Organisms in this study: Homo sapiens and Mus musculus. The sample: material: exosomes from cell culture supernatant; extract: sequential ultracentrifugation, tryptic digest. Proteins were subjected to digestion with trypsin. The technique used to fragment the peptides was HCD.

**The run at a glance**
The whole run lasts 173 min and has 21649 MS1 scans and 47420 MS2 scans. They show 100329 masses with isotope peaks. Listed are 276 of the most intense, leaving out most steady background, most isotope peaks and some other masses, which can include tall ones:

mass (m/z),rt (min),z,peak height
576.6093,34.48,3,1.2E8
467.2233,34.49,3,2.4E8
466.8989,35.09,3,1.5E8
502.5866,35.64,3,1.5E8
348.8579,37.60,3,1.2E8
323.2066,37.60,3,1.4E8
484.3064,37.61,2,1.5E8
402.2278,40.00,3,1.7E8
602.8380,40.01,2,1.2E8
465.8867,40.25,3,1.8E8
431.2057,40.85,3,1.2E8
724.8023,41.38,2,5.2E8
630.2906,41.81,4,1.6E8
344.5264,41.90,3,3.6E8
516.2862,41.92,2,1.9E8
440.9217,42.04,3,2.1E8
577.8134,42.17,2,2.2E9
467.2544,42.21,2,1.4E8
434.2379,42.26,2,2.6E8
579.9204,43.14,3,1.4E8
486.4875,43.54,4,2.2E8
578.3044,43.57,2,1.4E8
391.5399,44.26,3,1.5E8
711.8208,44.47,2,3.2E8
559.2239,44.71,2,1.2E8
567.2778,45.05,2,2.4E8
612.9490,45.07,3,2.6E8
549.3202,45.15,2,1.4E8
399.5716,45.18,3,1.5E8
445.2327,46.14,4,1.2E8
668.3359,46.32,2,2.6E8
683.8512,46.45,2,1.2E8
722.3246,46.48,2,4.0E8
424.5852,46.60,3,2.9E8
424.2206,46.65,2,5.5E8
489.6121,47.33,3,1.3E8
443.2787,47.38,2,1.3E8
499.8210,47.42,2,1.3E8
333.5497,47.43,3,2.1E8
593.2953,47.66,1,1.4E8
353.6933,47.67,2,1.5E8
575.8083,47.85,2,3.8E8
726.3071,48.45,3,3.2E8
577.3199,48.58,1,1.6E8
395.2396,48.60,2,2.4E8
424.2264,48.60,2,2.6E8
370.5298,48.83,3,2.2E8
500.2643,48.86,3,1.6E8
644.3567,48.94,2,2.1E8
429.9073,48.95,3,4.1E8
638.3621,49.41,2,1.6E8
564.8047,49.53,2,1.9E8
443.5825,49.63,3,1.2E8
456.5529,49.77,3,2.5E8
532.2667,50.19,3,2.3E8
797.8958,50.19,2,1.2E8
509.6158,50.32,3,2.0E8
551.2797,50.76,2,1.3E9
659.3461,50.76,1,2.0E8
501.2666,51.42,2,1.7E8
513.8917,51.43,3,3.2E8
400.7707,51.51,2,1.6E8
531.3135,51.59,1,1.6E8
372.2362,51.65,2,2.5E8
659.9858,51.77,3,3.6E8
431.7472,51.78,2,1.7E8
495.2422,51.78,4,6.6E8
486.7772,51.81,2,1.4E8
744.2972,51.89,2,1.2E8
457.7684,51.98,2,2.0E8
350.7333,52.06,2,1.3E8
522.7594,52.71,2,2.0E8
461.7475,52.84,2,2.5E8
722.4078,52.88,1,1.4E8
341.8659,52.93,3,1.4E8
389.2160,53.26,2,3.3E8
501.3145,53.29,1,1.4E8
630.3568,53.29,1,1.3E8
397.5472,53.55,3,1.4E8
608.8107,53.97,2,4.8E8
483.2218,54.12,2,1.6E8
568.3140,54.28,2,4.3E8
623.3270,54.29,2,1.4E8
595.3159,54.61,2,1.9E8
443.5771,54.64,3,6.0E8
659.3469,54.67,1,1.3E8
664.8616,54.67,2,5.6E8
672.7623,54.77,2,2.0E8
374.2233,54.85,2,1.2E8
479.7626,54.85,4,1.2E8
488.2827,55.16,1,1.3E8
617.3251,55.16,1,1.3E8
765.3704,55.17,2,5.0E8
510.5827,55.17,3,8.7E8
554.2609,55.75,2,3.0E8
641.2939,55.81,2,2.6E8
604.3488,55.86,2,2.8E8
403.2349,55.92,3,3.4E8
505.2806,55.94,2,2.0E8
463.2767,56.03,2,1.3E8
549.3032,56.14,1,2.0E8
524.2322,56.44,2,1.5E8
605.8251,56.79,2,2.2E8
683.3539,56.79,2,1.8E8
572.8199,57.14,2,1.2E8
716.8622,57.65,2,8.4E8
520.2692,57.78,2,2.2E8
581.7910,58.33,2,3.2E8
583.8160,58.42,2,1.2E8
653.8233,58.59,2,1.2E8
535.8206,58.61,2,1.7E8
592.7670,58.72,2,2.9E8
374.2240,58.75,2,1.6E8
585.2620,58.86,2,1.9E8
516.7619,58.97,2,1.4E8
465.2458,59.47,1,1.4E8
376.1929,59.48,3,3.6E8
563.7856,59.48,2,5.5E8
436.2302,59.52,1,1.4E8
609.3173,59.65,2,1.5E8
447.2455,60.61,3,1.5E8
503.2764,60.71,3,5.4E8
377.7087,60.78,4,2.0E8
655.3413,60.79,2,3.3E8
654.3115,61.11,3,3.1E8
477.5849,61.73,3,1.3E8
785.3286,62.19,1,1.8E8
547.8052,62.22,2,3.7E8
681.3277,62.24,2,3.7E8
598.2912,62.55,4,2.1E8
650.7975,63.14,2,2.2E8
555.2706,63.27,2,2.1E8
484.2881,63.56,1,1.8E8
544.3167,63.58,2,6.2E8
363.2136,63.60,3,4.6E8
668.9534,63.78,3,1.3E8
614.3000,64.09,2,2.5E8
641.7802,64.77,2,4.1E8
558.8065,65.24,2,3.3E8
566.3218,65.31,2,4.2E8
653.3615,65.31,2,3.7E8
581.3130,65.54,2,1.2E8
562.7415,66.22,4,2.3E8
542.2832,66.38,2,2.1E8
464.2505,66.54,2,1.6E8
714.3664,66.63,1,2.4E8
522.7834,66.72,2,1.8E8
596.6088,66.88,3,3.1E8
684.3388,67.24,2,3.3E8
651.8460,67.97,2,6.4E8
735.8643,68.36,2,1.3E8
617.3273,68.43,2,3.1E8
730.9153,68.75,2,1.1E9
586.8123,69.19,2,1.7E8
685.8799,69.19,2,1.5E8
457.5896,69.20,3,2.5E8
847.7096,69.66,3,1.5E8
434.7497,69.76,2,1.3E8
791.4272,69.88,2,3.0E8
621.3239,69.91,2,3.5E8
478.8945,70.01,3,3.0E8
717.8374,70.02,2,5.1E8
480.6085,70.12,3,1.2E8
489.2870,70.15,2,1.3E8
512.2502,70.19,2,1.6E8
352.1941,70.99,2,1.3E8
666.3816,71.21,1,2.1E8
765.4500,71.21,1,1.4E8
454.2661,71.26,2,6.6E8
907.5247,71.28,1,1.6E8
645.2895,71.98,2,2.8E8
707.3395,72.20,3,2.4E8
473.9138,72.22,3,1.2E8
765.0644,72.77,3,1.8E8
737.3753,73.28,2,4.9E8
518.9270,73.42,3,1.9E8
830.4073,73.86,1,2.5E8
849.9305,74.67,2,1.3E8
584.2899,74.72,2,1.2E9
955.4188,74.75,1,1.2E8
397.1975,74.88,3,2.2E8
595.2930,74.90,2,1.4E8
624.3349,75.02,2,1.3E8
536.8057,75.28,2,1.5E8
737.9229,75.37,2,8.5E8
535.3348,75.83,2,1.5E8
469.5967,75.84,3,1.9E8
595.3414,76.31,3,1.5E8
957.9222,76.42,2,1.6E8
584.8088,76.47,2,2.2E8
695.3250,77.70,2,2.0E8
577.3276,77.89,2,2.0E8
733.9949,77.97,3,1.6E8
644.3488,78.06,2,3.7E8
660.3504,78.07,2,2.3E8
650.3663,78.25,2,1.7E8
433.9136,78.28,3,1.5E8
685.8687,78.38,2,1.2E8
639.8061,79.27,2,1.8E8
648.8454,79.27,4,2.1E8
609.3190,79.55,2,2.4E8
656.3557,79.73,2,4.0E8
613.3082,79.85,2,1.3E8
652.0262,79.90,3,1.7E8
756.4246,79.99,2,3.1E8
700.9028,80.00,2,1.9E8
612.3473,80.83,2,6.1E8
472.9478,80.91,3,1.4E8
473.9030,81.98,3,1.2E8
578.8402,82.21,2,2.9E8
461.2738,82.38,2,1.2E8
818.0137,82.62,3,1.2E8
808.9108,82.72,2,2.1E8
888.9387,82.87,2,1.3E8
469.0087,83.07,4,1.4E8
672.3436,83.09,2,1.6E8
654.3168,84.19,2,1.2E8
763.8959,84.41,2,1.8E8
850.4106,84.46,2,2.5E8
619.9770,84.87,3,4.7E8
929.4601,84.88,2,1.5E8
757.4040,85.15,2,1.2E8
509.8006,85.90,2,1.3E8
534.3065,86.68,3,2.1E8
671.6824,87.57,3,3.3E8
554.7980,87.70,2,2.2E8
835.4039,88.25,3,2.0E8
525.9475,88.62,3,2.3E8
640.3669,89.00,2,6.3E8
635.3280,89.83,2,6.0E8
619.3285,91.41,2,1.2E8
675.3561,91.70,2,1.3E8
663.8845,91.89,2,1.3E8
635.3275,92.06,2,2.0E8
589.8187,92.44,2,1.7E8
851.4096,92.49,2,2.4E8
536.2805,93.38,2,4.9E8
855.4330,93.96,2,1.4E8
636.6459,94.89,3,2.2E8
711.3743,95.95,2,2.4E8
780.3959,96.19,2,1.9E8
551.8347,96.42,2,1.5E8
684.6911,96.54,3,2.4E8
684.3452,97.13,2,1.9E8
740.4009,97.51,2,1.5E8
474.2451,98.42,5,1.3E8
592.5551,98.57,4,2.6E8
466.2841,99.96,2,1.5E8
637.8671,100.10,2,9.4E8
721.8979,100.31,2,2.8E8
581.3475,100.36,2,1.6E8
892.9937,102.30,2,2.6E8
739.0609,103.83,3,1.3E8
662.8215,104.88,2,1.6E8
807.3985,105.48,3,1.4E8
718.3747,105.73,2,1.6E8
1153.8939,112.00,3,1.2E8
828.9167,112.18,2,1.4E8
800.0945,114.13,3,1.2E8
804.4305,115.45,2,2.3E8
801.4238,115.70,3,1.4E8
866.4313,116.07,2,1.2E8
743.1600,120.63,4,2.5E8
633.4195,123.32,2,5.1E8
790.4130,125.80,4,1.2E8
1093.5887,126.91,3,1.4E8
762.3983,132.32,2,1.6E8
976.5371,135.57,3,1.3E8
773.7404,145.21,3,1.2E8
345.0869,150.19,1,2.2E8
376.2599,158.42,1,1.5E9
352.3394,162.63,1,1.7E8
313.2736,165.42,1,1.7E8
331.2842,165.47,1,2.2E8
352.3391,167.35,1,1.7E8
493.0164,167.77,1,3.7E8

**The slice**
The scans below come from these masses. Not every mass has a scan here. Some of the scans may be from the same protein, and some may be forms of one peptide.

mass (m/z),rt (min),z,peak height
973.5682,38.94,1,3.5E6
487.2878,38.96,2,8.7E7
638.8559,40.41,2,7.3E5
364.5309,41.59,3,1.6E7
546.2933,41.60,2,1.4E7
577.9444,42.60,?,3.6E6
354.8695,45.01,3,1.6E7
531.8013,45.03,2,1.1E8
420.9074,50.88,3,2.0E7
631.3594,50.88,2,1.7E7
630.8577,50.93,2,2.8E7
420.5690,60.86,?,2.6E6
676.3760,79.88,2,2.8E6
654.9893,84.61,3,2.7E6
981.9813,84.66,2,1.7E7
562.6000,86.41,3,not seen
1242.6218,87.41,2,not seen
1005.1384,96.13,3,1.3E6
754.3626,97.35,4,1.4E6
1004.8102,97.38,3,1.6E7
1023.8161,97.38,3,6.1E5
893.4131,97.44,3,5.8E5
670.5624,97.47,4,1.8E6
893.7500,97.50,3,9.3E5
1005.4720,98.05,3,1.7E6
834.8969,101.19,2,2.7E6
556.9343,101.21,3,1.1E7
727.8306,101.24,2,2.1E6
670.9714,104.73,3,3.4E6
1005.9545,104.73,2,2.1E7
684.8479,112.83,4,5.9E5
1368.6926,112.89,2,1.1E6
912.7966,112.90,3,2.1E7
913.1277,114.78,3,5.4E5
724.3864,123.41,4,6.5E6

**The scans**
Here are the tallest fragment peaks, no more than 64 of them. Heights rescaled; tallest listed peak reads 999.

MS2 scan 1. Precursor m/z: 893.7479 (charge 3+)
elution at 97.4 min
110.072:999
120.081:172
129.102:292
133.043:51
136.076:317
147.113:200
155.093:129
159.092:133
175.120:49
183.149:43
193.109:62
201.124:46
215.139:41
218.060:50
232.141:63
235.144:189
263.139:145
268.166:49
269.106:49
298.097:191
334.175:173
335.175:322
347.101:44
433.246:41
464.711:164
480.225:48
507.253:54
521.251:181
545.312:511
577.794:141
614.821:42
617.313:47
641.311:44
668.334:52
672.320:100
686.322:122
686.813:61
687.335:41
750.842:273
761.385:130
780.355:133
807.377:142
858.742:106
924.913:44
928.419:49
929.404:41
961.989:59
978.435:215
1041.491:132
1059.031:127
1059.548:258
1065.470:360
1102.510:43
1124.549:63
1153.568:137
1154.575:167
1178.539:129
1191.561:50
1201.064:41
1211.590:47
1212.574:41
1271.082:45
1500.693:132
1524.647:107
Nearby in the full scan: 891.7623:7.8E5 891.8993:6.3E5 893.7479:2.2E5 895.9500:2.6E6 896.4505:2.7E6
Marked peaks: 147.113 is y1 +K, 335.175 is y3 +GM, 545.312 is y5 +PL, 761.385 is y7 +SE, 978.435 is y9 +GC(+57.02), 1065.470 is y10 +S, 1178.539 is y11 +L, 1524.647 is y14 +GC(+57.02)E, 1271.082 is y22^2, 298.097 is b2 +HC(+57.02), 668.334 is b5 +TLR, 928.419 is b7 +ME, 464.711 is b7^2, 1041.491 is b8 +L, 521.251 is b8^2, 1154.575 is b9 +L, 577.794 is b9^2, 1211.590 is b10 +G, 686.322 is b11^2 +C(+57.02), 1500.693 is b12 +E, 750.842 is b12^2, 807.377 is b13^2 +L, 129.102 is y1-H2O, 201.124 is int. LS, 215.139 is int. TL, 218.060 is int. GC(+57.02), 268.166 is int. PLG, 347.101 is int. GC(+57.02)E, 110.072 is H immonium, 133.043 is C(cam) immonium
Putative peptide: HC(+57.02)TLRMELLGC(+57.02)ELSGC(+57.02)SEPLGMK with an M+1 precursor, confident, 99%
From: EGF-like repeat and discoidin I-like domain-containing protein 3 (EDIL3, O43854)

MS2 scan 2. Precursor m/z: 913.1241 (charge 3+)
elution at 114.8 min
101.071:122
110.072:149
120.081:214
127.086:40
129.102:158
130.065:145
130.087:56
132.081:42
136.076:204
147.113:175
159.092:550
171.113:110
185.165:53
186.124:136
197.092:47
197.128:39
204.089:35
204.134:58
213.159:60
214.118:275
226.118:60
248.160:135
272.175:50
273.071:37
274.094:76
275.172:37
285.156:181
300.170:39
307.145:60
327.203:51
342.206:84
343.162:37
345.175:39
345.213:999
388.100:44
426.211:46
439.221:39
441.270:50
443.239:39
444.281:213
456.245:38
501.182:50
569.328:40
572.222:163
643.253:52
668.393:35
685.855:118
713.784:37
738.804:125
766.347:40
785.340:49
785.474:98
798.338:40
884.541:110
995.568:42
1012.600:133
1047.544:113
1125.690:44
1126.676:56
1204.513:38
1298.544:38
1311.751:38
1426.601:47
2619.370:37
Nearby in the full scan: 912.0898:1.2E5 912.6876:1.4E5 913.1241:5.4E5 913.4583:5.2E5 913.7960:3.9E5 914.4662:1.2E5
Marked peaks: 147.113 is y1 +K, 248.160 is y2 +T, 345.213 is y3 +P, 444.281 is y4 +V, 785.474 is y7 +DLL, 884.541 is y8 +V, 1012.600 is y9 +Q, 1125.690 is y10 +L, 1311.751 is y11 +W, 214.118 is b2 +VN, 285.156 is b3 +A, 1298.544 is b12, 1426.601 is b13 +Q, 129.102 is y1-H2O, 130.087 is y1-NH3, 327.203 is y3-H2O, 995.568 is y9-NH3, 197.092 is b2-NH3, 798.338 is b14-NH3^2, 186.124 is a2, 185.165 is int. LV-CO, 197.128 is int. VP, 213.159 is int. LV, 272.175 is int. WL-CO, 300.170 is int. WL, 343.162 is int. QVD, 441.270 is int. VDLL, 456.245 is int. LQVD, 101.071 is Q immonium, 110.072 is H immonium, 159.092 is W immonium
Putative peptide: VNAWTSGHN(+0.98)DQSQWLQVDLLVPTK, likely, 70%; else VNAWTSGHNDQ(+0.98)SQWLQVDLLVPTK, unlikely, 15%
From: EGF-like repeat and discoidin I-like domain-containing protein 3 (EDIL3, O43854)

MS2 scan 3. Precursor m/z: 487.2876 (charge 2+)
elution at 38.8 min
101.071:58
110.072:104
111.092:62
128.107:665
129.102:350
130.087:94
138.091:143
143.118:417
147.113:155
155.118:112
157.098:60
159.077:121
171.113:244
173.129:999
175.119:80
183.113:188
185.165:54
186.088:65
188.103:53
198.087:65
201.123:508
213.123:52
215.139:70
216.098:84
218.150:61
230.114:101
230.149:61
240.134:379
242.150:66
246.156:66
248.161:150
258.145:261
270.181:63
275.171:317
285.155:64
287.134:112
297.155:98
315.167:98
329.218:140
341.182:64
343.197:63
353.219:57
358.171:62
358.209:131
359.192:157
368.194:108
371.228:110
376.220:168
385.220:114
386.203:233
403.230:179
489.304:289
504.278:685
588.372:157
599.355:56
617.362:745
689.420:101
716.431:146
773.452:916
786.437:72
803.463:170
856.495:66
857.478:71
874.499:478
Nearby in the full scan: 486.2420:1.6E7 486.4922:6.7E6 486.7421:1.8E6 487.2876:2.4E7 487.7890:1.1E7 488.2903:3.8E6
Marked peaks: 147.113 is y1 +K, 218.150 is y2 +A, 275.171 is y3 +G, 403.230 is y4 +Q, 504.278 is y5 +T, 617.362 is y6 +I, 716.431 is y7 +V, 773.452 is y8 +G, 874.499 is y9 +T, 201.123 is b2 +VT, 258.145 is b3 +G, 129.102 is y1-H2O, 130.087 is y1-NH3, 385.220 is y4-H2O, 386.203 is y4-NH3, 599.355 is y6-H2O, 856.495 is y9-H2O, 857.478 is y9-NH3, 183.113 is b2-H2O, 240.134 is b3-H2O, 173.129 is a2, 230.149 is a3, 157.098 is int. GV, 159.077 is int. TG, 186.088 is int. QG, 215.139 is int. IT, 230.114 is int. TQ, 270.181 is int. GVI, 287.134 is int. TQG, 343.197 is int. ITQ, 358.171 is int. TQGA, 371.228 is int. TGVI, 101.071 is Q immonium
Putative peptide: VTGVITQGAK, confident, 99%
From: EGF-like repeat and discoidin I-like domain-containing protein 3 (EDIL3, O43854)

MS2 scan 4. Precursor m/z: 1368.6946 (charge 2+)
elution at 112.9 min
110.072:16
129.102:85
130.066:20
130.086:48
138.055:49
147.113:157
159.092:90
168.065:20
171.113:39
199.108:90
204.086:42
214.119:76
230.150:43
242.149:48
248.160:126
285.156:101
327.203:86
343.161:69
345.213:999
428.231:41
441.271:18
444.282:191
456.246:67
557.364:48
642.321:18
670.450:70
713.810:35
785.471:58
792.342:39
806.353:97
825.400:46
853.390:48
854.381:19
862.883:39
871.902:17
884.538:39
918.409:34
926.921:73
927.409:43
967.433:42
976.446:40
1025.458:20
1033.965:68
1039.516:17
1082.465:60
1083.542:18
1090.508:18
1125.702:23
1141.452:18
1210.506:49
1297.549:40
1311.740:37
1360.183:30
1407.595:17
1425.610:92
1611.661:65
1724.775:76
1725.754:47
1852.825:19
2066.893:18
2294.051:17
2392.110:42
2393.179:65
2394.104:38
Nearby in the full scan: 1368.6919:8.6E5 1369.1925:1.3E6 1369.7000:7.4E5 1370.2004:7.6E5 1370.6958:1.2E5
Marked peaks: 147.113 is y1 +K, 248.160 is y2 +T, 345.213 is y3 +P, 444.282 is y4 +V, 557.364 is y5 +L, 670.450 is y6 +L, 785.471 is y7 +D, 884.538 is y8 +V, 1125.702 is y10 +LQ, 214.119 is b2 +VN, 285.156 is b3 +A, 853.390 is b8, 967.433 is b9 +N, 1082.465 is b10 +D, 1210.506 is b11 +Q, 1297.549 is b12 +S, 1425.610 is b13 +Q, 806.353 is b14^2 +W, 1724.775 is b15 +L, 862.883 is b15^2, 1852.825 is b16 +Q, 926.921 is b16^2, 976.446 is b17^2 +V, 2066.893 is b18 +D, 1033.965 is b18^2, 1090.508 is b19^2 +L, 129.102 is y1-H2O, 130.086 is y1-NH3, 230.150 is y2-H2O, 327.203 is y3-H2O, 1407.595 is b13-H2O, 854.381 is b15-NH3^2, 918.409 is b16-NH3^2, 1025.458 is b18-NH3^2, 825.400 is a8, 1360.183 is prec-NH3^2, 171.113 is int. PT-CO, 199.108 is int. PT, 242.149 is int. LQ, 343.161 is int. QVD, 428.231 is int. QWL, 441.271 is int. VDLL, 456.246 is int. LQVD, 110.072 is H immonium, 159.092 is W immonium
Putative peptide: VNAWTSGHNDQSQWLQVDLLVPTK, confident, 99%
From: EGF-like repeat and discoidin I-like domain-containing protein 3 (EDIL3, O43854)

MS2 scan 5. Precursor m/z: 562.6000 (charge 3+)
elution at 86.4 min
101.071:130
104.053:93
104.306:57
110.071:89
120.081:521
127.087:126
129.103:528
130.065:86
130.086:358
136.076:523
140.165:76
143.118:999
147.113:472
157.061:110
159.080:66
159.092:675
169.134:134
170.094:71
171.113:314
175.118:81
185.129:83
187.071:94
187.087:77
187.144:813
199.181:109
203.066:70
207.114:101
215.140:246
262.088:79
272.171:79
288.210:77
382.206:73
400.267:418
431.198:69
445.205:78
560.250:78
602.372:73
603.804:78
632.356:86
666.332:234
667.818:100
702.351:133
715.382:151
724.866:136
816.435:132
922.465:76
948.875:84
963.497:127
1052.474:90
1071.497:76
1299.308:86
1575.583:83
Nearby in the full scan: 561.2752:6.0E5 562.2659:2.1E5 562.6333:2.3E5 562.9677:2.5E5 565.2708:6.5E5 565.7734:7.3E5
Marked peaks: 147.113 is y1 +K, 400.267 is y3 +PR, 715.382 is y5 +WE, 816.435 is y6 +T, 963.497 is y7 +F, 215.140 is b2 +TL, 129.103 is y1-H2O, 130.086 is y1-NH3, 187.144 is a2, 104.053 is M immonium, 120.081 is F immonium, 159.092 is W immonium
Putative peptide: TLNMDM(+15.99)FTWEPRK with an M+1 precursor, possible, 50%; else TLNM(+15.99)DMFTWEPRK with an M+1 precursor, possible, 45%
From: EGF-like repeat and discoidin I-like domain-containing protein 3 (EDIL3, O43854)

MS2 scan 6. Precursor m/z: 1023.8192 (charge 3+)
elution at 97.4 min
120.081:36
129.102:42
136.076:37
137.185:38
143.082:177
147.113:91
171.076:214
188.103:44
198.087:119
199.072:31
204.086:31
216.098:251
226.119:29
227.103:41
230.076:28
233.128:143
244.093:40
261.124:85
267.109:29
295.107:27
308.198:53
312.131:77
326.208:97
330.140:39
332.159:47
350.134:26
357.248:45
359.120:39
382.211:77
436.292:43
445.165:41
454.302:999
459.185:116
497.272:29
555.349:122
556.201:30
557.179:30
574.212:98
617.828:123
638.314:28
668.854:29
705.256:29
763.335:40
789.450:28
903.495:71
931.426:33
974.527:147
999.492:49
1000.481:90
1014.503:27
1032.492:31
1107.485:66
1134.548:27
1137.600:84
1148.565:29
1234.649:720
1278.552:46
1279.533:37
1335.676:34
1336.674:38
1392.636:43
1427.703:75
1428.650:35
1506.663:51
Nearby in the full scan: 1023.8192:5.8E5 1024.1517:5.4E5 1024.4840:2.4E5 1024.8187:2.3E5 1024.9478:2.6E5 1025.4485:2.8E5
Marked peaks: 147.113 is y1 +K, 357.248 is y3 +PI, 454.302 is y4 +P, 555.349 is y5 +T, 789.450 is y7 +SF, 903.495 is y8 +N, 974.527 is y9 +A, 1137.600 is y10 +Y, 1234.649 is y11 +P, 617.828 is y11^2, 1335.676 is y12 +T, 216.098 is b2 +(+57.02)-GT, 330.140 is b3 +N, 459.185 is b4 +E, 574.212 is b5 +D, 705.256 is b6 +M, 1107.485 is b9 +VFR, 1278.552 is b11 +GN, 1506.663 is b13 +ID, 129.102 is y1-H2O, 436.292 is y4-H2O, 198.087 is b2-H2O, 312.131 is b3-H2O, 556.201 is b5-H2O, 557.179 is b5-NH3, 188.103 is a2, 230.076 is int. DN, 233.128 is int. PY-CO, 244.093 is int. NE, 261.124 is int. PY, 308.198 is int. PPI, 332.159 is int. PYA, 359.120 is int. NED, 445.165 is int. DNNT, 120.081 is F immonium, 136.076 is Y immonium, 1336.674 is y12 M+1
Putative peptide: (+57.02)-GTNEDMVFRGNIDNNTPYANSFTPPIK, likely, 70%; else another sequence or form, unlikely, 30%
From: EGF-like repeat and discoidin I-like domain-containing protein 3 (EDIL3, O43854), if the peptide is right

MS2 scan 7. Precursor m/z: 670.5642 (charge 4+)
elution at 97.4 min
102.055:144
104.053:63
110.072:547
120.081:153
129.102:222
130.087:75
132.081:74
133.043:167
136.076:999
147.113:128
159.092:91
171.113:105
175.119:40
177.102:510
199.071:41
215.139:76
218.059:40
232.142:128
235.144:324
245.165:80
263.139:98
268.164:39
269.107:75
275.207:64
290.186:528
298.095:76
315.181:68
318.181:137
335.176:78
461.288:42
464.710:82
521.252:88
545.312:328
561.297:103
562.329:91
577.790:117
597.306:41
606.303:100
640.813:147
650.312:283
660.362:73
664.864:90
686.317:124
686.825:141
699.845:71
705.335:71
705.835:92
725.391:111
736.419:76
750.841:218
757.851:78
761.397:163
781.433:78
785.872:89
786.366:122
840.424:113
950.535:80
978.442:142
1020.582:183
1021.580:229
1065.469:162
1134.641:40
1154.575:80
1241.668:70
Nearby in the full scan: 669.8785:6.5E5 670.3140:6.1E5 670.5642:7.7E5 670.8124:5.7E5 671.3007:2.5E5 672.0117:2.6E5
Marked peaks: 147.113 is y1 +K, 335.176 is y3 +GM, 545.312 is y5 +PL, 761.397 is y7 +SE, 978.442 is y9 +GC(+57.02), 1065.469 is y10 +S, 298.095 is b2 +HC(+57.02), 464.710 is b7^2, 521.252 is b8^2 +L, 1154.575 is b9 +L, 577.790 is b9^2, 606.303 is b10^2 +G, 686.317 is b11^2 +C(+57.02), 750.841 is b12^2 +E, 129.102 is y1-H2O, 130.087 is y1-NH3, 650.312 is b5-H2O, 597.306 is b10-H2O^2, 268.164 is int. PLG, 102.055 is E immonium, 104.053 is M immonium, 110.072 is H immonium, 133.043 is C(cam) immonium, 686.825 is b11^2 M+1
Putative peptide: HC(+57.02)TLRMELLGC(+57.02)ELSGC(+57.02)SEPLGMK with an M+1 precursor, confident, 99%
From: EGF-like repeat and discoidin I-like domain-containing protein 3 (EDIL3, O43854)

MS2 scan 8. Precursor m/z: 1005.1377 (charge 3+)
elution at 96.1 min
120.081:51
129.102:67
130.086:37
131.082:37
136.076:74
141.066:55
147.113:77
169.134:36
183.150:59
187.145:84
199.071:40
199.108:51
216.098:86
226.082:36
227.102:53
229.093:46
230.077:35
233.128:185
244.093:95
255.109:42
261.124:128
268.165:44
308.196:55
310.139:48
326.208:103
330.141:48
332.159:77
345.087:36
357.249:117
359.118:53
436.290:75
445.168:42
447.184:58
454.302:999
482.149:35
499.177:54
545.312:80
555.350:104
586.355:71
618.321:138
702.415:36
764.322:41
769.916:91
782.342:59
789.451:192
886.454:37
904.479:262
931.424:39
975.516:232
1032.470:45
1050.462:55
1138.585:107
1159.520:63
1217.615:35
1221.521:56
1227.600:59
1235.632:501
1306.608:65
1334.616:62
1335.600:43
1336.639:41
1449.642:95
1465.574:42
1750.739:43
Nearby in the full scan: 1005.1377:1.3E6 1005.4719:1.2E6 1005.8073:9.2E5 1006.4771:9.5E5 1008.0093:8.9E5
Marked peaks: 147.113 is y1 +K, 357.249 is y3 +PI, 454.302 is y4 +P, 555.350 is y5 +T, 702.415 is y6 +F, 789.451 is y7 +S, 904.479 is y8 +N(+0.98), 975.516 is y9 +A, 1138.585 is y10 +Y, 1235.632 is y11 +P, 618.321 is y11^2, 1050.462 is b9, 1221.521 is b11 +GN, 1334.616 is b12 +I, 1449.642 is b13 +D, 782.342 is b14^2 +N, 129.102 is y1-H2O, 130.086 is y1-NH3, 436.290 is y4-H2O, 1217.615 is y11-H2O, 141.066 is b2-H2O, 255.109 is b3-H2O, 499.177 is b5-H2O, 131.082 is a2, 199.108 is int. TP, 216.098 is int. TN, 226.082 is int. NE-H2O, 229.093 is int. NN, 230.077 is int. DN, 233.128 is int. PY-CO, 244.093 is int. NE, 261.124 is int. PY, 308.196 is int. PPI, 330.141 is int. NNT, 332.159 is int. PYA, 359.118 is int. NED, 445.168 is int. DNNT, 447.184 is int. PYAN(+0.98), 120.081 is F immonium, 136.076 is Y immonium
Putative peptide: GTNEDMVFRGNIDNNTPYAN(+0.98)SFTPPIK, confident, 99%
From: EGF-like repeat and discoidin I-like domain-containing protein 3 (EDIL3, O43854)

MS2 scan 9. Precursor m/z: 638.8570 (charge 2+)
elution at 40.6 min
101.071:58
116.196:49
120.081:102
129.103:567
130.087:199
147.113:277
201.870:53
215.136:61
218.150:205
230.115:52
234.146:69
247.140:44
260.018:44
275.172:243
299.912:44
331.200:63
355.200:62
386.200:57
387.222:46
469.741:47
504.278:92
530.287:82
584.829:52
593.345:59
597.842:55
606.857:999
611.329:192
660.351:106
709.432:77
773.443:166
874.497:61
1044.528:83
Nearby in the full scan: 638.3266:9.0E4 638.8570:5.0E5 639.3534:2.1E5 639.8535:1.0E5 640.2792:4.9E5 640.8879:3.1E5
Compared with scan 3, this peptide measures about 303.14 Da heavier. Recurring here: that scan's y1, y2, y3 and y5.
Marked peaks: 147.113 is y1 +K, 218.150 is y2 +A, 275.172 is y3 +G, 504.278 is y5 +TQ, 660.351 is b6, 773.443 is b7 +I, 387.222 is b7^2, 530.287 is b10^2 +TQG, 129.103 is y1-H2O, 130.087 is y1-NH3, 386.200 is y4-NH3, 709.432 is b7-CH4SO, 606.857 is prec-CH4SO^2, 101.071 is Q immonium
Putative peptide: M(+15.99)RVTGVITQGAK, confident, 99%
From: EGF-like repeat and discoidin I-like domain-containing protein 3 (EDIL3, O43854)

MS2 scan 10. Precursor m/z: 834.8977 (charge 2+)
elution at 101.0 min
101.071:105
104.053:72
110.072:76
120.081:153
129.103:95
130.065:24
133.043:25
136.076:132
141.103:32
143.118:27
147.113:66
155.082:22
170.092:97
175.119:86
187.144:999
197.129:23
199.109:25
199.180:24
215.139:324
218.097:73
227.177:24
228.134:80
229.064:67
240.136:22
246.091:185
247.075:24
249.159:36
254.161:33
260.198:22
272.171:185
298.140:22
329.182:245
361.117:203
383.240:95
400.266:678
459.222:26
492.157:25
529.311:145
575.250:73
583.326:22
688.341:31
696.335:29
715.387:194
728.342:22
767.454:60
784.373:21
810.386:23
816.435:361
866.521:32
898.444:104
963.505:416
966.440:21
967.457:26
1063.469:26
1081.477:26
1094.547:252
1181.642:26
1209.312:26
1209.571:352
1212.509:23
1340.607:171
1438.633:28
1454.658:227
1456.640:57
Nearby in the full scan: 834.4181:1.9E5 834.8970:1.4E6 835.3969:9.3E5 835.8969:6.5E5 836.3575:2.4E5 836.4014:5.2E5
Marked peaks: 147.113 is y1 +K, 400.266 is y3 +PR, 529.311 is y4 +E, 715.387 is y5 +W, 816.435 is y6 +T, 963.505 is y7 +F, 1094.547 is y8 +M, 1209.571 is y9 +D, 1340.607 is y10 +M, 1454.658 is y11 +N, 784.373 is y12^2 +L, 215.139 is b2 +TL, 329.182 is b3 +N, 575.250 is b5 +MD, 129.103 is y1-H2O, 383.240 is y3-NH3, 197.129 is b2-H2O, 187.144 is a2, 218.097 is int. NM-CO, 228.134 is int. LN, 246.091 is int. NM, 247.075 is int. MD, 254.161 is int. PR, 361.117 is int. NMD, 492.157 is int. NMDM, 104.053 is M immonium, 120.081 is F immonium
Putative peptide: TLNMDMFTWEPRK, confident, 99%
From: EGF-like repeat and discoidin I-like domain-containing protein 3 (EDIL3, O43854)

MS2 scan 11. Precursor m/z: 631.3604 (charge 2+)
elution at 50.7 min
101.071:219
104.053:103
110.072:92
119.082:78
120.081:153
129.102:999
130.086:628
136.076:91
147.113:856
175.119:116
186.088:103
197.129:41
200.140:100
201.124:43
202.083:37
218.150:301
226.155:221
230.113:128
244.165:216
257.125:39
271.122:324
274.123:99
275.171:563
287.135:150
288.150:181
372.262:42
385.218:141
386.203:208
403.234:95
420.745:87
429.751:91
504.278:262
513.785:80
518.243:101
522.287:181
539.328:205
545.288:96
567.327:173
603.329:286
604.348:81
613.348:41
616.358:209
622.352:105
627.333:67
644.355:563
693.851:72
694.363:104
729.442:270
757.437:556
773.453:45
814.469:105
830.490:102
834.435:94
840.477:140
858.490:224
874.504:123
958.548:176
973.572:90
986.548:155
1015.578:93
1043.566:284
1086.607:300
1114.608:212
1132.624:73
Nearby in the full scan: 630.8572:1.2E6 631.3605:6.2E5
Marked peaks: 147.113 is y1 +K, 218.150 is y2 +A, 275.171 is y3 +G, 403.234 is y4 +Q, 504.278 is y5 +T, 773.453 is y8 +GVI, 874.504 is y9 +T, 973.572 is y10 +V, 288.150 is b2 +MR, 545.288 is b5 +VTG, 644.355 is b6 +V, 757.437 is b7 +I, 858.490 is b8 +T, 429.751 is b8^2, 986.548 is b9 +Q, 1043.566 is b10 +G, 522.287 is b10^2, 1114.608 is b11 +A, 129.102 is y1-H2O, 130.086 is y1-NH3, 200.140 is y2-H2O, 201.124 is y2-NH3, 385.218 is y4-H2O, 386.203 is y4-NH3, 271.122 is b2-NH3, 627.333 is b6-NH3, 840.477 is b8-H2O, 420.745 is b8-H2O^2, 616.358 is a6, 729.442 is a7, 830.490 is a8, 958.548 is a9, 1015.578 is a10, 1086.607 is a11, 622.352 is prec-NH3^2, 186.088 is int. QG, 230.113 is int. TQ, 257.125 is int. QGA, 287.135 is int. TQG, 101.071 is Q immonium, 104.053 is M immonium
Putative peptide: MRVTGVITQGAK with an M+1 precursor, confident, 99%
From: EGF-like repeat and discoidin I-like domain-containing protein 3 (EDIL3, O43854)

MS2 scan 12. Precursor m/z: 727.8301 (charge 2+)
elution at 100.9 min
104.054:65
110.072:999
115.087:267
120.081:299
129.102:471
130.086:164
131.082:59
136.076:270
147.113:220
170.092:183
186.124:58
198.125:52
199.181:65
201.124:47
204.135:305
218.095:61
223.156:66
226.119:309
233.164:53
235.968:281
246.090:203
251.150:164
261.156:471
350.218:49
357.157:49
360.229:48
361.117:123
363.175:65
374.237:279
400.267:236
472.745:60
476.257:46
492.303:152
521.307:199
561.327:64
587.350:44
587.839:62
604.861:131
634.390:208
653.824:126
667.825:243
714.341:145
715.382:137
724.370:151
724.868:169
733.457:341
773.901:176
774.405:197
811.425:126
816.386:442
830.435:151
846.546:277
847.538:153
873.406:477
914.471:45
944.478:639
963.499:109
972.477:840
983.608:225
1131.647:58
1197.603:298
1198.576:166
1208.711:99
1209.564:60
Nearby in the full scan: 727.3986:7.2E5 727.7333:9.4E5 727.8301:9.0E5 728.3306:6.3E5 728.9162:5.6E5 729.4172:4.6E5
Against scan 10, the neutral mass is about 214.14 Da lighter. The peaks in common include scan 10's y1, y3, y5, y7 and y9. Moved by the same mass: scan 10's b5 to 361.117 (b3 here).
Marked peaks: 147.113 is y1 +K, 400.267 is y3 +PR, 715.382 is y5 +WE, 963.499 is y7 +FT, 1209.564 is y9 +DM, 246.090 is b2 +NM, 361.117 is b3 +D, 129.102 is y1-H2O, 130.086 is y1-NH3, 218.095 is a2, 104.054 is M immonium, 120.081 is F immonium
Putative peptide: NMDMFTWEPRK, likely, 75%; else another sequence or form, unlikely, 25%
From: EGF-like repeat and discoidin I-like domain-containing protein 3 (EDIL3, O43854), if the peptide is right

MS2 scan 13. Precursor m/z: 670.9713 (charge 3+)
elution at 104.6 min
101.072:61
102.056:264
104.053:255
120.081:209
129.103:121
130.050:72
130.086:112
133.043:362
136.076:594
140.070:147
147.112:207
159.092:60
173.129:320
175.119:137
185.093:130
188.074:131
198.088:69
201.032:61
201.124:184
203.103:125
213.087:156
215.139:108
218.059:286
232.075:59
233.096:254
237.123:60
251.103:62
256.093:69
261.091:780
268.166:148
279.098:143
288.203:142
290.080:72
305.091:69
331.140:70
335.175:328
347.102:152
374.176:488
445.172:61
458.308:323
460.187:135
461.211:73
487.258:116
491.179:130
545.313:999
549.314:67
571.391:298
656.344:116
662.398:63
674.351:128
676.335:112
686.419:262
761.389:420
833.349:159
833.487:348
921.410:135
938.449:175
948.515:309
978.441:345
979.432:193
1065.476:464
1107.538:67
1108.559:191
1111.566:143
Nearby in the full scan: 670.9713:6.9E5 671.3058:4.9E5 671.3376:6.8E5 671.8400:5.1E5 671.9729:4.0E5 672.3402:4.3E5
Marked peaks: 147.112 is y1 +K, 335.175 is y3 +GM, 545.313 is y5 +PL, 674.351 is y6 +E, 761.389 is y7 +S, 921.410 is y8 +C(+57.02), 461.211 is y8^2, 978.441 is y9 +G, 1065.476 is y10 +S, 261.091 is b2 +ME, 374.176 is b3 +L, 487.258 is b4 +L, 833.349 is b7 +GC(+57.02)E, 129.103 is y1-H2O, 130.086 is y1-NH3, 656.344 is y6-H2O, 233.096 is a2, 173.129 is int. LS-CO, 201.124 is int. LS, 218.059 is int. GC(+57.02), 268.166 is int. PLG, 290.080 is int. C(+57.02)E, 305.091 is int. SGC(+57.02), 347.102 is int. GC(+57.02)E, 460.187 is int. LGC(+57.02)E, 102.056 is E immonium, 104.053 is M immonium, 133.043 is C(cam) immonium
Putative peptide: MELLGC(+57.02)ELSGC(+57.02)SEPLGMK, confident, 99%
From: EGF-like repeat and discoidin I-like domain-containing protein 3 (EDIL3, O43854)

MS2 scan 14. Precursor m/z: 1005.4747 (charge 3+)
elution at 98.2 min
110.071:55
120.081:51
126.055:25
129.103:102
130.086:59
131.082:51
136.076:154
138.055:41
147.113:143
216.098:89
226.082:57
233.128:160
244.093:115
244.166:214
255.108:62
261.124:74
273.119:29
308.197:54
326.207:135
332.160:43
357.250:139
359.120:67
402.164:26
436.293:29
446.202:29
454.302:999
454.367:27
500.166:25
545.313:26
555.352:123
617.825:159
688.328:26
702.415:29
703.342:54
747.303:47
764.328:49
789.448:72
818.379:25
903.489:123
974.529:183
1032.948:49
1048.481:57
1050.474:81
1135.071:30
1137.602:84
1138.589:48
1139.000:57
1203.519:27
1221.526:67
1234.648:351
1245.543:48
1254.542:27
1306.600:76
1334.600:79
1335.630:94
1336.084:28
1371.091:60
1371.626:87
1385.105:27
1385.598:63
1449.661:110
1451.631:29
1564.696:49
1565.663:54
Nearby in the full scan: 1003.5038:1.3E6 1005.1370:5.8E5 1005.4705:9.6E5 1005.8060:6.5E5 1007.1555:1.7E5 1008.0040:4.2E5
Marked peaks: 147.113 is y1 +K, 357.250 is y3 +PI, 454.302 is y4 +P, 555.352 is y5 +T, 702.415 is y6 +F, 789.448 is y7 +S, 903.489 is y8 +N, 974.529 is y9 +A, 1137.602 is y10 +Y, 1234.648 is y11 +P, 617.825 is y11^2, 273.119 is b3 +GTN, 402.164 is b4 +E, 747.303 is b7 +DMV, 1050.474 is b9 +FR, 1221.526 is b11 +GN, 1334.600 is b12 +I, 1449.661 is b13 +D, 1564.696 is b14 +N(+0.98), 129.103 is y1-H2O, 130.086 is y1-NH3, 436.293 is y4-H2O, 255.108 is b3-H2O, 500.166 is b5-NH3, 1203.519 is b11-H2O, 131.082 is a2, 216.098 is int. TN, 226.082 is int. NE-H2O, 233.128 is int. PY-CO, 244.093 is int. NE, 261.124 is int. PY, 308.197 is int. PPI, 332.160 is int. PYA, 359.120 is int. NED, 446.202 is int. PYAN, 120.081 is F immonium, 136.076 is Y immonium
Putative peptide: GTNEDMVFRGNIDN(+0.98)NTPYANSFTPPIK with an M+1 precursor, unlikely, 30%; else GTNEDMVFRGNIDNN(+0.98)TPYANSFTPPIK with an M+1 precursor, unlikely, 30%; else GTNEDMVFRGNIDNNTPYANSFTPPIK with an M+2 precursor, unlikely, 30%
From: EGF-like repeat and discoidin I-like domain-containing protein 3 (EDIL3, O43854)

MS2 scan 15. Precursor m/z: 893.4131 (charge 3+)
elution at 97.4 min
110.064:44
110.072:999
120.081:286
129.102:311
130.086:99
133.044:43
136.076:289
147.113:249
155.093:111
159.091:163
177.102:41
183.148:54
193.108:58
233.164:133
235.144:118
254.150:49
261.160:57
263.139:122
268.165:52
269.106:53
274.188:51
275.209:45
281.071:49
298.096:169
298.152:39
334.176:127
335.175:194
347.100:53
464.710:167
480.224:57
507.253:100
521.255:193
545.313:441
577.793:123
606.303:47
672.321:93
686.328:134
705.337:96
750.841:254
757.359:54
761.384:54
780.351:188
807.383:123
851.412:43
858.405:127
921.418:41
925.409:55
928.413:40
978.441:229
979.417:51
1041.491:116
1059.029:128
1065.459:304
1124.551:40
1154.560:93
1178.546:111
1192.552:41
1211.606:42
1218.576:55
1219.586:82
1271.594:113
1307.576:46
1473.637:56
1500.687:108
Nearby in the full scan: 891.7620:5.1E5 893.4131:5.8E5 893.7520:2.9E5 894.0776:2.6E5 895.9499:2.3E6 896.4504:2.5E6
Relative to scan 13, this peptide measures about 667.33 Da heavier. Recurring here: that scan's y1, y3, y5, y7, y8, y9 and y10. Shifted by that mass: that scan's b2 to 928.413 (b7 here), b3 to 1041.491 (b8 here), b4 to 1154.560 (b9 here), b7 to 1500.687 (b12 here).
Marked peaks: 147.113 is y1 +K, 335.175 is y3 +GM, 545.313 is y5 +PL, 761.384 is y7 +SE, 921.418 is y8 +C(+57.02), 978.441 is y9 +G, 1065.459 is y10 +S, 1178.546 is y11 +L, 1307.576 is y12 +E, 298.096 is b2 +HC(+57.02), 928.413 is b7, 464.710 is b7^2, 1041.491 is b8 +L, 521.255 is b8^2, 1154.560 is b9 +L, 577.793 is b9^2, 1211.606 is b10 +G, 606.303 is b10^2, 686.328 is b11^2 +C(+57.02), 1500.687 is b12 +E, 750.841 is b12^2, 807.383 is b13^2 +L, 129.102 is y1-H2O, 130.086 is y1-NH3, 268.165 is int. PLG, 347.100 is int. GC(+57.02)E, 110.072 is H immonium, 133.044 is C(cam) immonium
Putative peptide: HC(+57.02)TLRMELLGC(+57.02)ELSGC(+57.02)SEPLGMK, confident, 99%
From: EGF-like repeat and discoidin I-like domain-containing protein 3 (EDIL3, O43854)

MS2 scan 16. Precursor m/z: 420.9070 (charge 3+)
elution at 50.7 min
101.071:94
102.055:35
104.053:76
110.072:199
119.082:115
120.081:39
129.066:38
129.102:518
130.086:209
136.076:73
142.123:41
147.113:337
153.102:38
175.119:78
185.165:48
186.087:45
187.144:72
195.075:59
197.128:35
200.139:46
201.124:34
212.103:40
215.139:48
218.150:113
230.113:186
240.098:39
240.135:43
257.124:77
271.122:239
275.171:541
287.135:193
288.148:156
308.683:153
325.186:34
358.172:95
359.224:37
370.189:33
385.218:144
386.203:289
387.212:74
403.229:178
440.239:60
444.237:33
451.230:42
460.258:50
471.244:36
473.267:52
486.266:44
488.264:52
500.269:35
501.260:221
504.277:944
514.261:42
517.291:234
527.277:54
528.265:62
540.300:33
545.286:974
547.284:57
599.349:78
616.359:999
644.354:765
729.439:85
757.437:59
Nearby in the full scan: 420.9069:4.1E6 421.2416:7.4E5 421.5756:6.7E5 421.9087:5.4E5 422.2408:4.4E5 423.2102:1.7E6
Relative to scan 9, the neutral mass is about 16.00 Da lighter. The peaks in common include that scan's y1, y2, y3 and y5. Shifted by that mass: scan 9's b6 to 644.354, b7 to 757.437.
Marked peaks: 147.113 is y1 +K, 218.150 is y2 +A, 275.171 is y3 +G, 403.229 is y4 +Q, 504.277 is y5 +T, 288.148 is b2 +MR, 488.264 is b4 +VT, 545.286 is b5 +G, 644.354 is b6 +V, 757.437 is b7 +I, 129.102 is y1-H2O, 130.086 is y1-NH3, 200.139 is y2-H2O, 201.124 is y2-NH3, 385.218 is y4-H2O, 386.203 is y4-NH3, 486.266 is y5-H2O, 599.349 is y6-H2O, 271.122 is b2-NH3, 370.189 is b3-NH3, 527.277 is b5-H2O, 359.224 is a3, 517.291 is a5, 616.359 is a6, 729.439 is a7, 129.066 is int. GA, 186.087 is int. QG, 187.144 is int. IT-CO, 197.128 is int. IT-H2O, 212.103 is int. TQ-H2O, 215.139 is int. IT, 230.113 is int. TQ, 257.124 is int. QGA, 287.135 is int. TQG, 358.172 is int. TQGA, 101.071 is Q immonium, 104.053 is M immonium
Putative peptide: MRVTGVITQGAK, confident, 99%
From: EGF-like repeat and discoidin I-like domain-containing protein 3 (EDIL3, O43854)

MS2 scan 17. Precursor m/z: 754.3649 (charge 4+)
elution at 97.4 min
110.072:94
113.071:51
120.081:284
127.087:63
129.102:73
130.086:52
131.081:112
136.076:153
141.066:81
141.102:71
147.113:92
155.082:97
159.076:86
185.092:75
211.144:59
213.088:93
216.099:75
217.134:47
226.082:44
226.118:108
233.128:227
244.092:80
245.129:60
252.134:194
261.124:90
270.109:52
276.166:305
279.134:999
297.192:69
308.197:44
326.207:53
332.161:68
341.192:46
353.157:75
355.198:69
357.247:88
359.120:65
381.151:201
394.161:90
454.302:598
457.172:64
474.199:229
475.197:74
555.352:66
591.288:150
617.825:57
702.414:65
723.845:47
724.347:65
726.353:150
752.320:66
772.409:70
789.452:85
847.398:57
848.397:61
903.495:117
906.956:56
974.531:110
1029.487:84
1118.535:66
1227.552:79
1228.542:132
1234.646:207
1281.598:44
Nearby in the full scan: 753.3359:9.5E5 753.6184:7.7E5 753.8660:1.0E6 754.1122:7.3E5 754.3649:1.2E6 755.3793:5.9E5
Marked peaks: 147.113 is y1 +K, 357.247 is y3 +PI, 454.302 is y4 +P, 555.352 is y5 +T, 702.414 is y6 +F, 789.452 is y7 +S, 903.495 is y8 +N, 974.531 is y9 +A, 1234.646 is y11 +PY, 617.825 is y11^2, 159.076 is b2 +GT, 129.102 is y1-H2O, 130.086 is y1-NH3, 141.066 is b2-H2O, 131.081 is a2, 308.197 is int. PPI, 332.161 is int. PYA, 359.120 is int. NED, 120.081 is F immonium, 136.076 is Y immonium
Putative peptide: GTNEDMVFRGNIDNNTPYANSFTPPIK with an M+2 precursor, possible, 50%; else GTNEEMVFRGNVDNNTPYANSFTPPIK with an M+2 precursor, unlikely, 35%; else another sequence or form, unlikely, 15%
From: EGF-like repeat and discoidin I-like domain-containing protein 3 (EDIL3, O43854), if the peptide is right

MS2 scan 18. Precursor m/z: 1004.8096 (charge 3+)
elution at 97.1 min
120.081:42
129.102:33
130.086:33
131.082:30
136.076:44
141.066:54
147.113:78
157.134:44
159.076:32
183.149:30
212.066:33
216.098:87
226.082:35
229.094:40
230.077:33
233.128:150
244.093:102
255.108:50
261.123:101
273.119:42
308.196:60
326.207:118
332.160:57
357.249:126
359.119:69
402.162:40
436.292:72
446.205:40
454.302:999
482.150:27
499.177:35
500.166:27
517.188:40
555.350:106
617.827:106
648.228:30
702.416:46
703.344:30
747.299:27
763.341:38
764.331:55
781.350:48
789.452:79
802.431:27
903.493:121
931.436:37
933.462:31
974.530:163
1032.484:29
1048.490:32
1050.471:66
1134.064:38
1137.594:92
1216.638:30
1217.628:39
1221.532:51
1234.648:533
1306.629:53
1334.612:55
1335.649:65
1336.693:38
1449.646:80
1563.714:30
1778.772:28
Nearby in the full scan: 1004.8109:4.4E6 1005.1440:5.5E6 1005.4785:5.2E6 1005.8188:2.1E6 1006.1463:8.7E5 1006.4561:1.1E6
Compared with scan 8, the neutral mass is about 0.98 Da lighter. Shared peaks include scan 8's b12, b13, y1, y3, y4, y5, y6 and y7. Moved by the same mass, divided by the ion's charge: that scan's y8 to 903.493, y9 to 974.530, y10 to 1137.594, y11 to 1234.648, y11^2 to 617.827.
Marked peaks: 147.113 is y1 +K, 357.249 is y3 +PI, 454.302 is y4 +P, 555.350 is y5 +T, 702.416 is y6 +F, 789.452 is y7 +S, 903.493 is y8 +N, 974.530 is y9 +A, 1137.594 is y10 +Y, 1234.648 is y11 +P, 617.827 is y11^2, 159.076 is b2 +GT, 273.119 is b3 +N, 402.162 is b4 +E, 517.188 is b5 +D, 648.228 is b6 +M, 747.299 is b7 +V, 1050.471 is b9 +FR, 1221.532 is b11 +GN, 1334.612 is b12 +I, 1449.646 is b13 +D, 1778.772 is b16 +NNT, 129.102 is y1-H2O, 130.086 is y1-NH3, 436.292 is y4-H2O, 1216.638 is y11-H2O, 1217.628 is y11-NH3, 141.066 is b2-H2O, 255.108 is b3-H2O, 499.177 is b5-H2O, 500.166 is b5-NH3, 131.082 is a2, 216.098 is int. TN, 226.082 is int. NE-H2O, 229.094 is int. NN, 230.077 is int. DN, 233.128 is int. PY-CO, 244.093 is int. NE, 261.123 is int. PY, 308.196 is int. PPI, 332.160 is int. PYA, 359.119 is int. NED, 446.205 is int. PYAN, 120.081 is F immonium, 136.076 is Y immonium
Putative peptide: GTNEDMVFRGNIDNNTPYANSFTPPIK, confident, 99%
From: EGF-like repeat and discoidin I-like domain-containing protein 3 (EDIL3, O43854)

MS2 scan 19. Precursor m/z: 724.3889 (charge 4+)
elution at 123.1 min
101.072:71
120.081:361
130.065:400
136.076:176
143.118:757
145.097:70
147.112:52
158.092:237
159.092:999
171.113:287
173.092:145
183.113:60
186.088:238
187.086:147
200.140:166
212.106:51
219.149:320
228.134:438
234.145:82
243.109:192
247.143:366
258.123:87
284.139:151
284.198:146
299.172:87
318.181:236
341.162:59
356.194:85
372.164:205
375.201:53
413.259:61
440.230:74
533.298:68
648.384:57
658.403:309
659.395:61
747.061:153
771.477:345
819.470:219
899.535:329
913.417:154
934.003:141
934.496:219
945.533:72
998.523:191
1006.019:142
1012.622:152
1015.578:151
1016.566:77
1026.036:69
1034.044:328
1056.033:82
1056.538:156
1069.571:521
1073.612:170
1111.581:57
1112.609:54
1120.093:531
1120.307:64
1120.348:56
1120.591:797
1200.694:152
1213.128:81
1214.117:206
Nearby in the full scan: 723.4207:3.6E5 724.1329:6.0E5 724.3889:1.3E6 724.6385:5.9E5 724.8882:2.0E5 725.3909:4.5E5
Marked peaks: 147.112 is y1 +K, 658.403 is y5, 771.477 is y6 +I, 899.535 is y7 +Q, 1012.622 is y8 +I, 648.384 is y10^2 +PW, 819.470 is y12^2 +RW, 934.003 is y14^2 +ND, 998.523 is y15^2 +E, 1034.044 is y16^2 +A, 1069.571 is y17^2 +A, 1120.093 is y18^2 +T, 747.061 is y18^3, 1213.128 is y19^2 +W, 171.113 is b2 +GL, 284.198 is b3 +I, 413.259 is y3-H2O, 1111.581 is y18-NH3^2, 143.118 is a2, 145.097 is int. TA-CO, 158.092 is int. NA-CO, 173.092 is int. TA, 186.088 is int. NA, 200.140 is int. IN-CO, 228.134 is int. IN, 258.123 is int. AW, 284.139 is int. WP, 299.172 is int. INA, 356.194 is int. QIN, 372.164 is int. NAW, 101.072 is Q immonium, 159.092 is W immonium, 1120.591 is y18^2 M+1
Putative peptide: GLINAWTAAENDRWPWIQINLQRK with an M+1 precursor, confident, 98%
From: EGF-like repeat and discoidin I-like domain-containing protein 3 (EDIL3, O43854)

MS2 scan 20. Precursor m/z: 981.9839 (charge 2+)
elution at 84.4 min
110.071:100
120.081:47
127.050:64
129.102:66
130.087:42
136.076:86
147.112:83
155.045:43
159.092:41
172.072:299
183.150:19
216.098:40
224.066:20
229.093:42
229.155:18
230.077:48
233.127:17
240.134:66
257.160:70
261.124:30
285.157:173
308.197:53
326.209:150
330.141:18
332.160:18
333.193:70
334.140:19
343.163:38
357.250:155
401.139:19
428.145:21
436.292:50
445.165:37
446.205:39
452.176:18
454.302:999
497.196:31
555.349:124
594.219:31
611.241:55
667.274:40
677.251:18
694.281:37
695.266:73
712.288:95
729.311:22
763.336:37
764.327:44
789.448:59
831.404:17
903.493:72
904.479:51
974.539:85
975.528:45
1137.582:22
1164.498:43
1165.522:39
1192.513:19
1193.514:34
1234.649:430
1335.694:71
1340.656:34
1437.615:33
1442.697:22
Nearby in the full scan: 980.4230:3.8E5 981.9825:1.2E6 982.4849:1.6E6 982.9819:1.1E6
Compared with scan 18, the neutral mass is about 1049.45 Da lighter. Shared peaks include scan 18's y3, y4, y5, y7, y8, y9, y10 and y11. Shifted by that mass: scan 18's b12 to 285.157 (b3 here), b16 to 729.311 (b7 here).
Marked peaks: 147.112 is y1 +K, 357.250 is y3 +PI, 454.302 is y4 +P, 555.349 is y5 +T, 789.448 is y7 +SF, 903.493 is y8 +N, 974.539 is y9 +A, 1137.582 is y10 +Y, 1234.649 is y11 +P, 1335.694 is y12 +T, 172.072 is b2 +GN, 285.157 is b3 +I, 729.311 is b7, 129.102 is y1-H2O, 130.087 is y1-NH3, 436.292 is y4-H2O, 831.404 is y15-NH3^2, 155.045 is b2-NH3, 497.196 is b5-NH3, 611.241 is b6-NH3, 712.288 is b7-NH3, 257.160 is a3, 216.098 is int. NT, 229.093 is int. NN, 230.077 is int. DN, 233.127 is int. PY-CO, 261.124 is int. PY, 308.197 is int. PPI, 330.141 is int. NNT, 332.160 is int. PYA, 343.163 is int. NID, 445.165 is int. DNNT, 446.205 is int. PYAN, 120.081 is F immonium, 136.076 is Y immonium
Putative peptide: GNIDNNTPYANSFTPPIK, confident, 99%
From: EGF-like repeat and discoidin I-like domain-containing protein 3 (EDIL3, O43854)

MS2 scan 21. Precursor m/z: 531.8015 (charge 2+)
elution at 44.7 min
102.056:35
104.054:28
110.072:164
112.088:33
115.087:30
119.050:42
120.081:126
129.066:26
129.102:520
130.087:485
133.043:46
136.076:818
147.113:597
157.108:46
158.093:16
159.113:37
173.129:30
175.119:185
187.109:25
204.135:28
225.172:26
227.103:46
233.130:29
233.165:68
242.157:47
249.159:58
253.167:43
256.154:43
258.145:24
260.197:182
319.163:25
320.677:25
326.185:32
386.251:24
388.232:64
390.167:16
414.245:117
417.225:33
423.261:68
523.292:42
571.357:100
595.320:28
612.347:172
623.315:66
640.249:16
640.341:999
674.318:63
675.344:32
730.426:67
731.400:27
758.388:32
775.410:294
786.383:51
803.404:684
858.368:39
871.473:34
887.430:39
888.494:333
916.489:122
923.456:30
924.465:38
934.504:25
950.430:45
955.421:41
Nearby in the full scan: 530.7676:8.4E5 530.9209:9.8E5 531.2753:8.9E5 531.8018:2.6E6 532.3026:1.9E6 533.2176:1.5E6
Marked peaks: 147.113 is y1 +K, 260.197 is y2 +I, 423.261 is y3 +Y, 414.245 is b4, 256.154 is b5^2 +P, 640.341 is b6 +E, 320.677 is b6^2, 803.404 is b7 +Y, 916.489 is b8 +I, 129.102 is y1-H2O, 130.087 is y1-NH3, 253.167 is b2-NH3, 623.315 is b6-NH3, 786.383 is b7-NH3, 386.251 is a4, 612.347 is a6, 775.410 is a7, 888.494 is a8, 523.292 is prec-NH3^2, 227.103 is int. PE, 258.145 is int. IGS, 390.167 is int. PEY, 102.056 is E immonium, 112.088 is R-NH3 immonium, 136.076 is Y immonium
Putative peptide: RIGSPEYIK, confident, 99%
From: EGF-like repeat and discoidin I-like domain-containing protein 3 (EDIL3, O43854)

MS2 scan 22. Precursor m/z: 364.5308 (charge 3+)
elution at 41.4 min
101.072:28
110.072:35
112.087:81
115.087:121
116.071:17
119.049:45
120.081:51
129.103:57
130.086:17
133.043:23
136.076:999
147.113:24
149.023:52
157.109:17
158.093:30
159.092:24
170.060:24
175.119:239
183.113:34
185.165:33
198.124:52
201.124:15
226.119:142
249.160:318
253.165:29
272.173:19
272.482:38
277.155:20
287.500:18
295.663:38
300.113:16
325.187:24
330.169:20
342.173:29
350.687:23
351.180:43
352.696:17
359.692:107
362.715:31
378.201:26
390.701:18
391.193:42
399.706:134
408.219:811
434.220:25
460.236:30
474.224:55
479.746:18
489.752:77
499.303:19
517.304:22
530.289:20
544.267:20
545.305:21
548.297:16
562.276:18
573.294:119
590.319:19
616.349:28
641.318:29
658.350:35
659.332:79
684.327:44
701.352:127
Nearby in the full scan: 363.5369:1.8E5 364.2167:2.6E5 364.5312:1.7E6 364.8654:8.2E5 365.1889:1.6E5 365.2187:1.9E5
Marked peaks: 175.119 is y1 +R, 590.319 is y4 +VC(+57.02)R, 295.663 is y4^2, 359.692 is y5^2 +Q, 408.219 is y6^2 +P, 272.482 is y6^3, 489.752 is y7^2 +Y, 277.155 is b2 +LY, 157.109 is y1-H2O, 158.093 is y1-NH3, 474.224 is y3-NH3, 573.294 is y4-NH3, 701.352 is y5-NH3, 351.180 is y5-NH3^2, 399.706 is y6-NH3^2, 249.160 is a2, 198.124 is int. PQ-CO, 226.119 is int. PQ, 325.187 is int. PQV, 544.267 is int. QVC(+57.02)R, 641.318 is int. PQVC(+57.02)R, 101.072 is Q immonium, 112.087 is R-NH3 immonium, 133.043 is C(cam) immonium, 136.076 is Y immonium
Putative peptide: LYPQVC(+57.02)RR, confident, 99%
From: EGF-like repeat and discoidin I-like domain-containing protein 3 (EDIL3, O43854)

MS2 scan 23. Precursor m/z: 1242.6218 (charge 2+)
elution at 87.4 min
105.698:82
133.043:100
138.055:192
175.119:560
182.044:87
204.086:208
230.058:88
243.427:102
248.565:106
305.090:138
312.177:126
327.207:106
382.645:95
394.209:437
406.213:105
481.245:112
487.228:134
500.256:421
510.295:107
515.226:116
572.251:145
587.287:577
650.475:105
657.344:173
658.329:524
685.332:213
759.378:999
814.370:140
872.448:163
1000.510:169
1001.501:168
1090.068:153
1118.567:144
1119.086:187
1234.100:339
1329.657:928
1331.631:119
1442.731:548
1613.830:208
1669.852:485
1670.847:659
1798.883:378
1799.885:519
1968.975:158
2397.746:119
Marked peaks: 175.119 is y1 +R, 312.177 is y2 +H, 500.256 is y4 +ST, 587.287 is y5 +S, 658.329 is y6 +A, 759.378 is y7 +T, 872.448 is y8 +I, 1000.510 is y9 +Q, 1329.657 is y12 +SNQ, 1442.731 is y13 +I, 1669.852 is y16 +GGI, 1798.883 is y17 +E, 1968.975 is y19 +GI, 1090.068 is y21^2 +PL, 1118.567 is y22^2 +G, 305.090 is b3 +C(+57.02)SG, 515.226 is b5 +PL, 572.251 is b6 +G, 685.332 is b7 +I, 814.370 is b8 +E, 230.058 is b2-H2O, 133.043 is a1, 487.228 is a5, 1670.847 is y16 M+1, 1799.885 is y17 M+1
Putative peptide: C(+57.02)SGPLGIEGGIISNQQITASSTHR with an M+1 precursor, confident, 99%
From: EGF-like repeat and discoidin I-like domain-containing protein 3 (EDIL3, O43854)

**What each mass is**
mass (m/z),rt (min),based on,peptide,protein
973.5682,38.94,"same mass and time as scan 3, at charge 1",VTGVITQGAK,EDIL3
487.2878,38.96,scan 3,VTGVITQGAK,EDIL3
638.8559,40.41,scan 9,M(+15.99)RVTGVITQGAK,EDIL3
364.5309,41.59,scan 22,LYPQVC(+57.02)RR,EDIL3
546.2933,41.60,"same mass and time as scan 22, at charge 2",LYPQVC(+57.02)RR,EDIL3
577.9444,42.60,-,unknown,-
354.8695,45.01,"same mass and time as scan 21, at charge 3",RIGSPEYIK,EDIL3
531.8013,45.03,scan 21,RIGSPEYIK,EDIL3
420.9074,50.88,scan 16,MRVTGVITQGAK,EDIL3
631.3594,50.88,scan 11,MRVTGVITQGAK with an M+1 precursor,EDIL3
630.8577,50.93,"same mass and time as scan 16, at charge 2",MRVTGVITQGAK,EDIL3
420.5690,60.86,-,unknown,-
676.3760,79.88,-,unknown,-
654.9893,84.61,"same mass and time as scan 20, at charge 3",GNIDNNTPYANSFTPPIK,EDIL3
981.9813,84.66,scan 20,GNIDNNTPYANSFTPPIK,EDIL3
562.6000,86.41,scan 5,TLNMDM(+15.99)FTWEPRK with an M+1 precursor (site uncertain),EDIL3
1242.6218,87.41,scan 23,C(+57.02)SGPLGIEGGIISNQQITASSTHR with an M+1 precursor,EDIL3
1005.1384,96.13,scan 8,GTNEDMVFRGNIDNNTPYAN(+0.98)SFTPPIK,EDIL3
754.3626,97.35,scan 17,GTNEDMVFRGNIDNNTPYANSFTPPIK with an M+2 precursor (only a guess),"EDIL3, if the peptide is right"
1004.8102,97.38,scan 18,GTNEDMVFRGNIDNNTPYANSFTPPIK,EDIL3
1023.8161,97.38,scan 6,(+57.02)-GTNEDMVFRGNIDNNTPYANSFTPPIK (uncertain),"EDIL3, if the peptide is right"
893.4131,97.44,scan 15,HC(+57.02)TLRMELLGC(+57.02)ELSGC(+57.02)SEPLGMK,EDIL3
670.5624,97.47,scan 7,HC(+57.02)TLRMELLGC(+57.02)ELSGC(+57.02)SEPLGMK with an M+1 precursor,EDIL3
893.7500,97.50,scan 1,HC(+57.02)TLRMELLGC(+57.02)ELSGC(+57.02)SEPLGMK with an M+1 precursor,EDIL3
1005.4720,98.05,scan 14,GTNEDMVFRGNIDN(+0.98)NTPYANSFTPPIK with an M+1 precursor (uncertain),EDIL3
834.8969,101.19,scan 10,TLNMDMFTWEPRK,EDIL3
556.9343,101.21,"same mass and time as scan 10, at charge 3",TLNMDMFTWEPRK,EDIL3
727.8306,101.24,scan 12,NMDMFTWEPRK (uncertain),"EDIL3, if the peptide is right"
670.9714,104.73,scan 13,MELLGC(+57.02)ELSGC(+57.02)SEPLGMK,EDIL3
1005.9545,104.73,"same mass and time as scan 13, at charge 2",MELLGC(+57.02)ELSGC(+57.02)SEPLGMK,EDIL3
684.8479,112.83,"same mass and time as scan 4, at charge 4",VNAWTSGHNDQSQWLQVDLLVPTK,EDIL3
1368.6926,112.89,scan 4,VNAWTSGHNDQSQWLQVDLLVPTK,EDIL3
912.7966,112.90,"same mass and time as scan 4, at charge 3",VNAWTSGHNDQSQWLQVDLLVPTK,EDIL3
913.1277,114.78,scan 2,VNAWTSGHN(+0.98)DQSQWLQVDLLVPTK (site uncertain),EDIL3
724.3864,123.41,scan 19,GLINAWTAAENDRWPWIQINLQRK with an M+1 precursor,EDIL3

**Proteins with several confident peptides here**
- Scans 1, 2, 3, 4, 5, 7, 8, 9, 10, 11, 13, 14, 15, 16, 18, 19, 20, 21, 22 and 23: 12 peptides of EGF-like repeat and discoidin I-like domain-containing protein 3 (EDIL3, O43854). These scans cover residues 158-181, 200-244, 264-290, 296-326, 343-355 and 364-387 of its 480 residues. Scans 6, 12 and 17 may belong here too.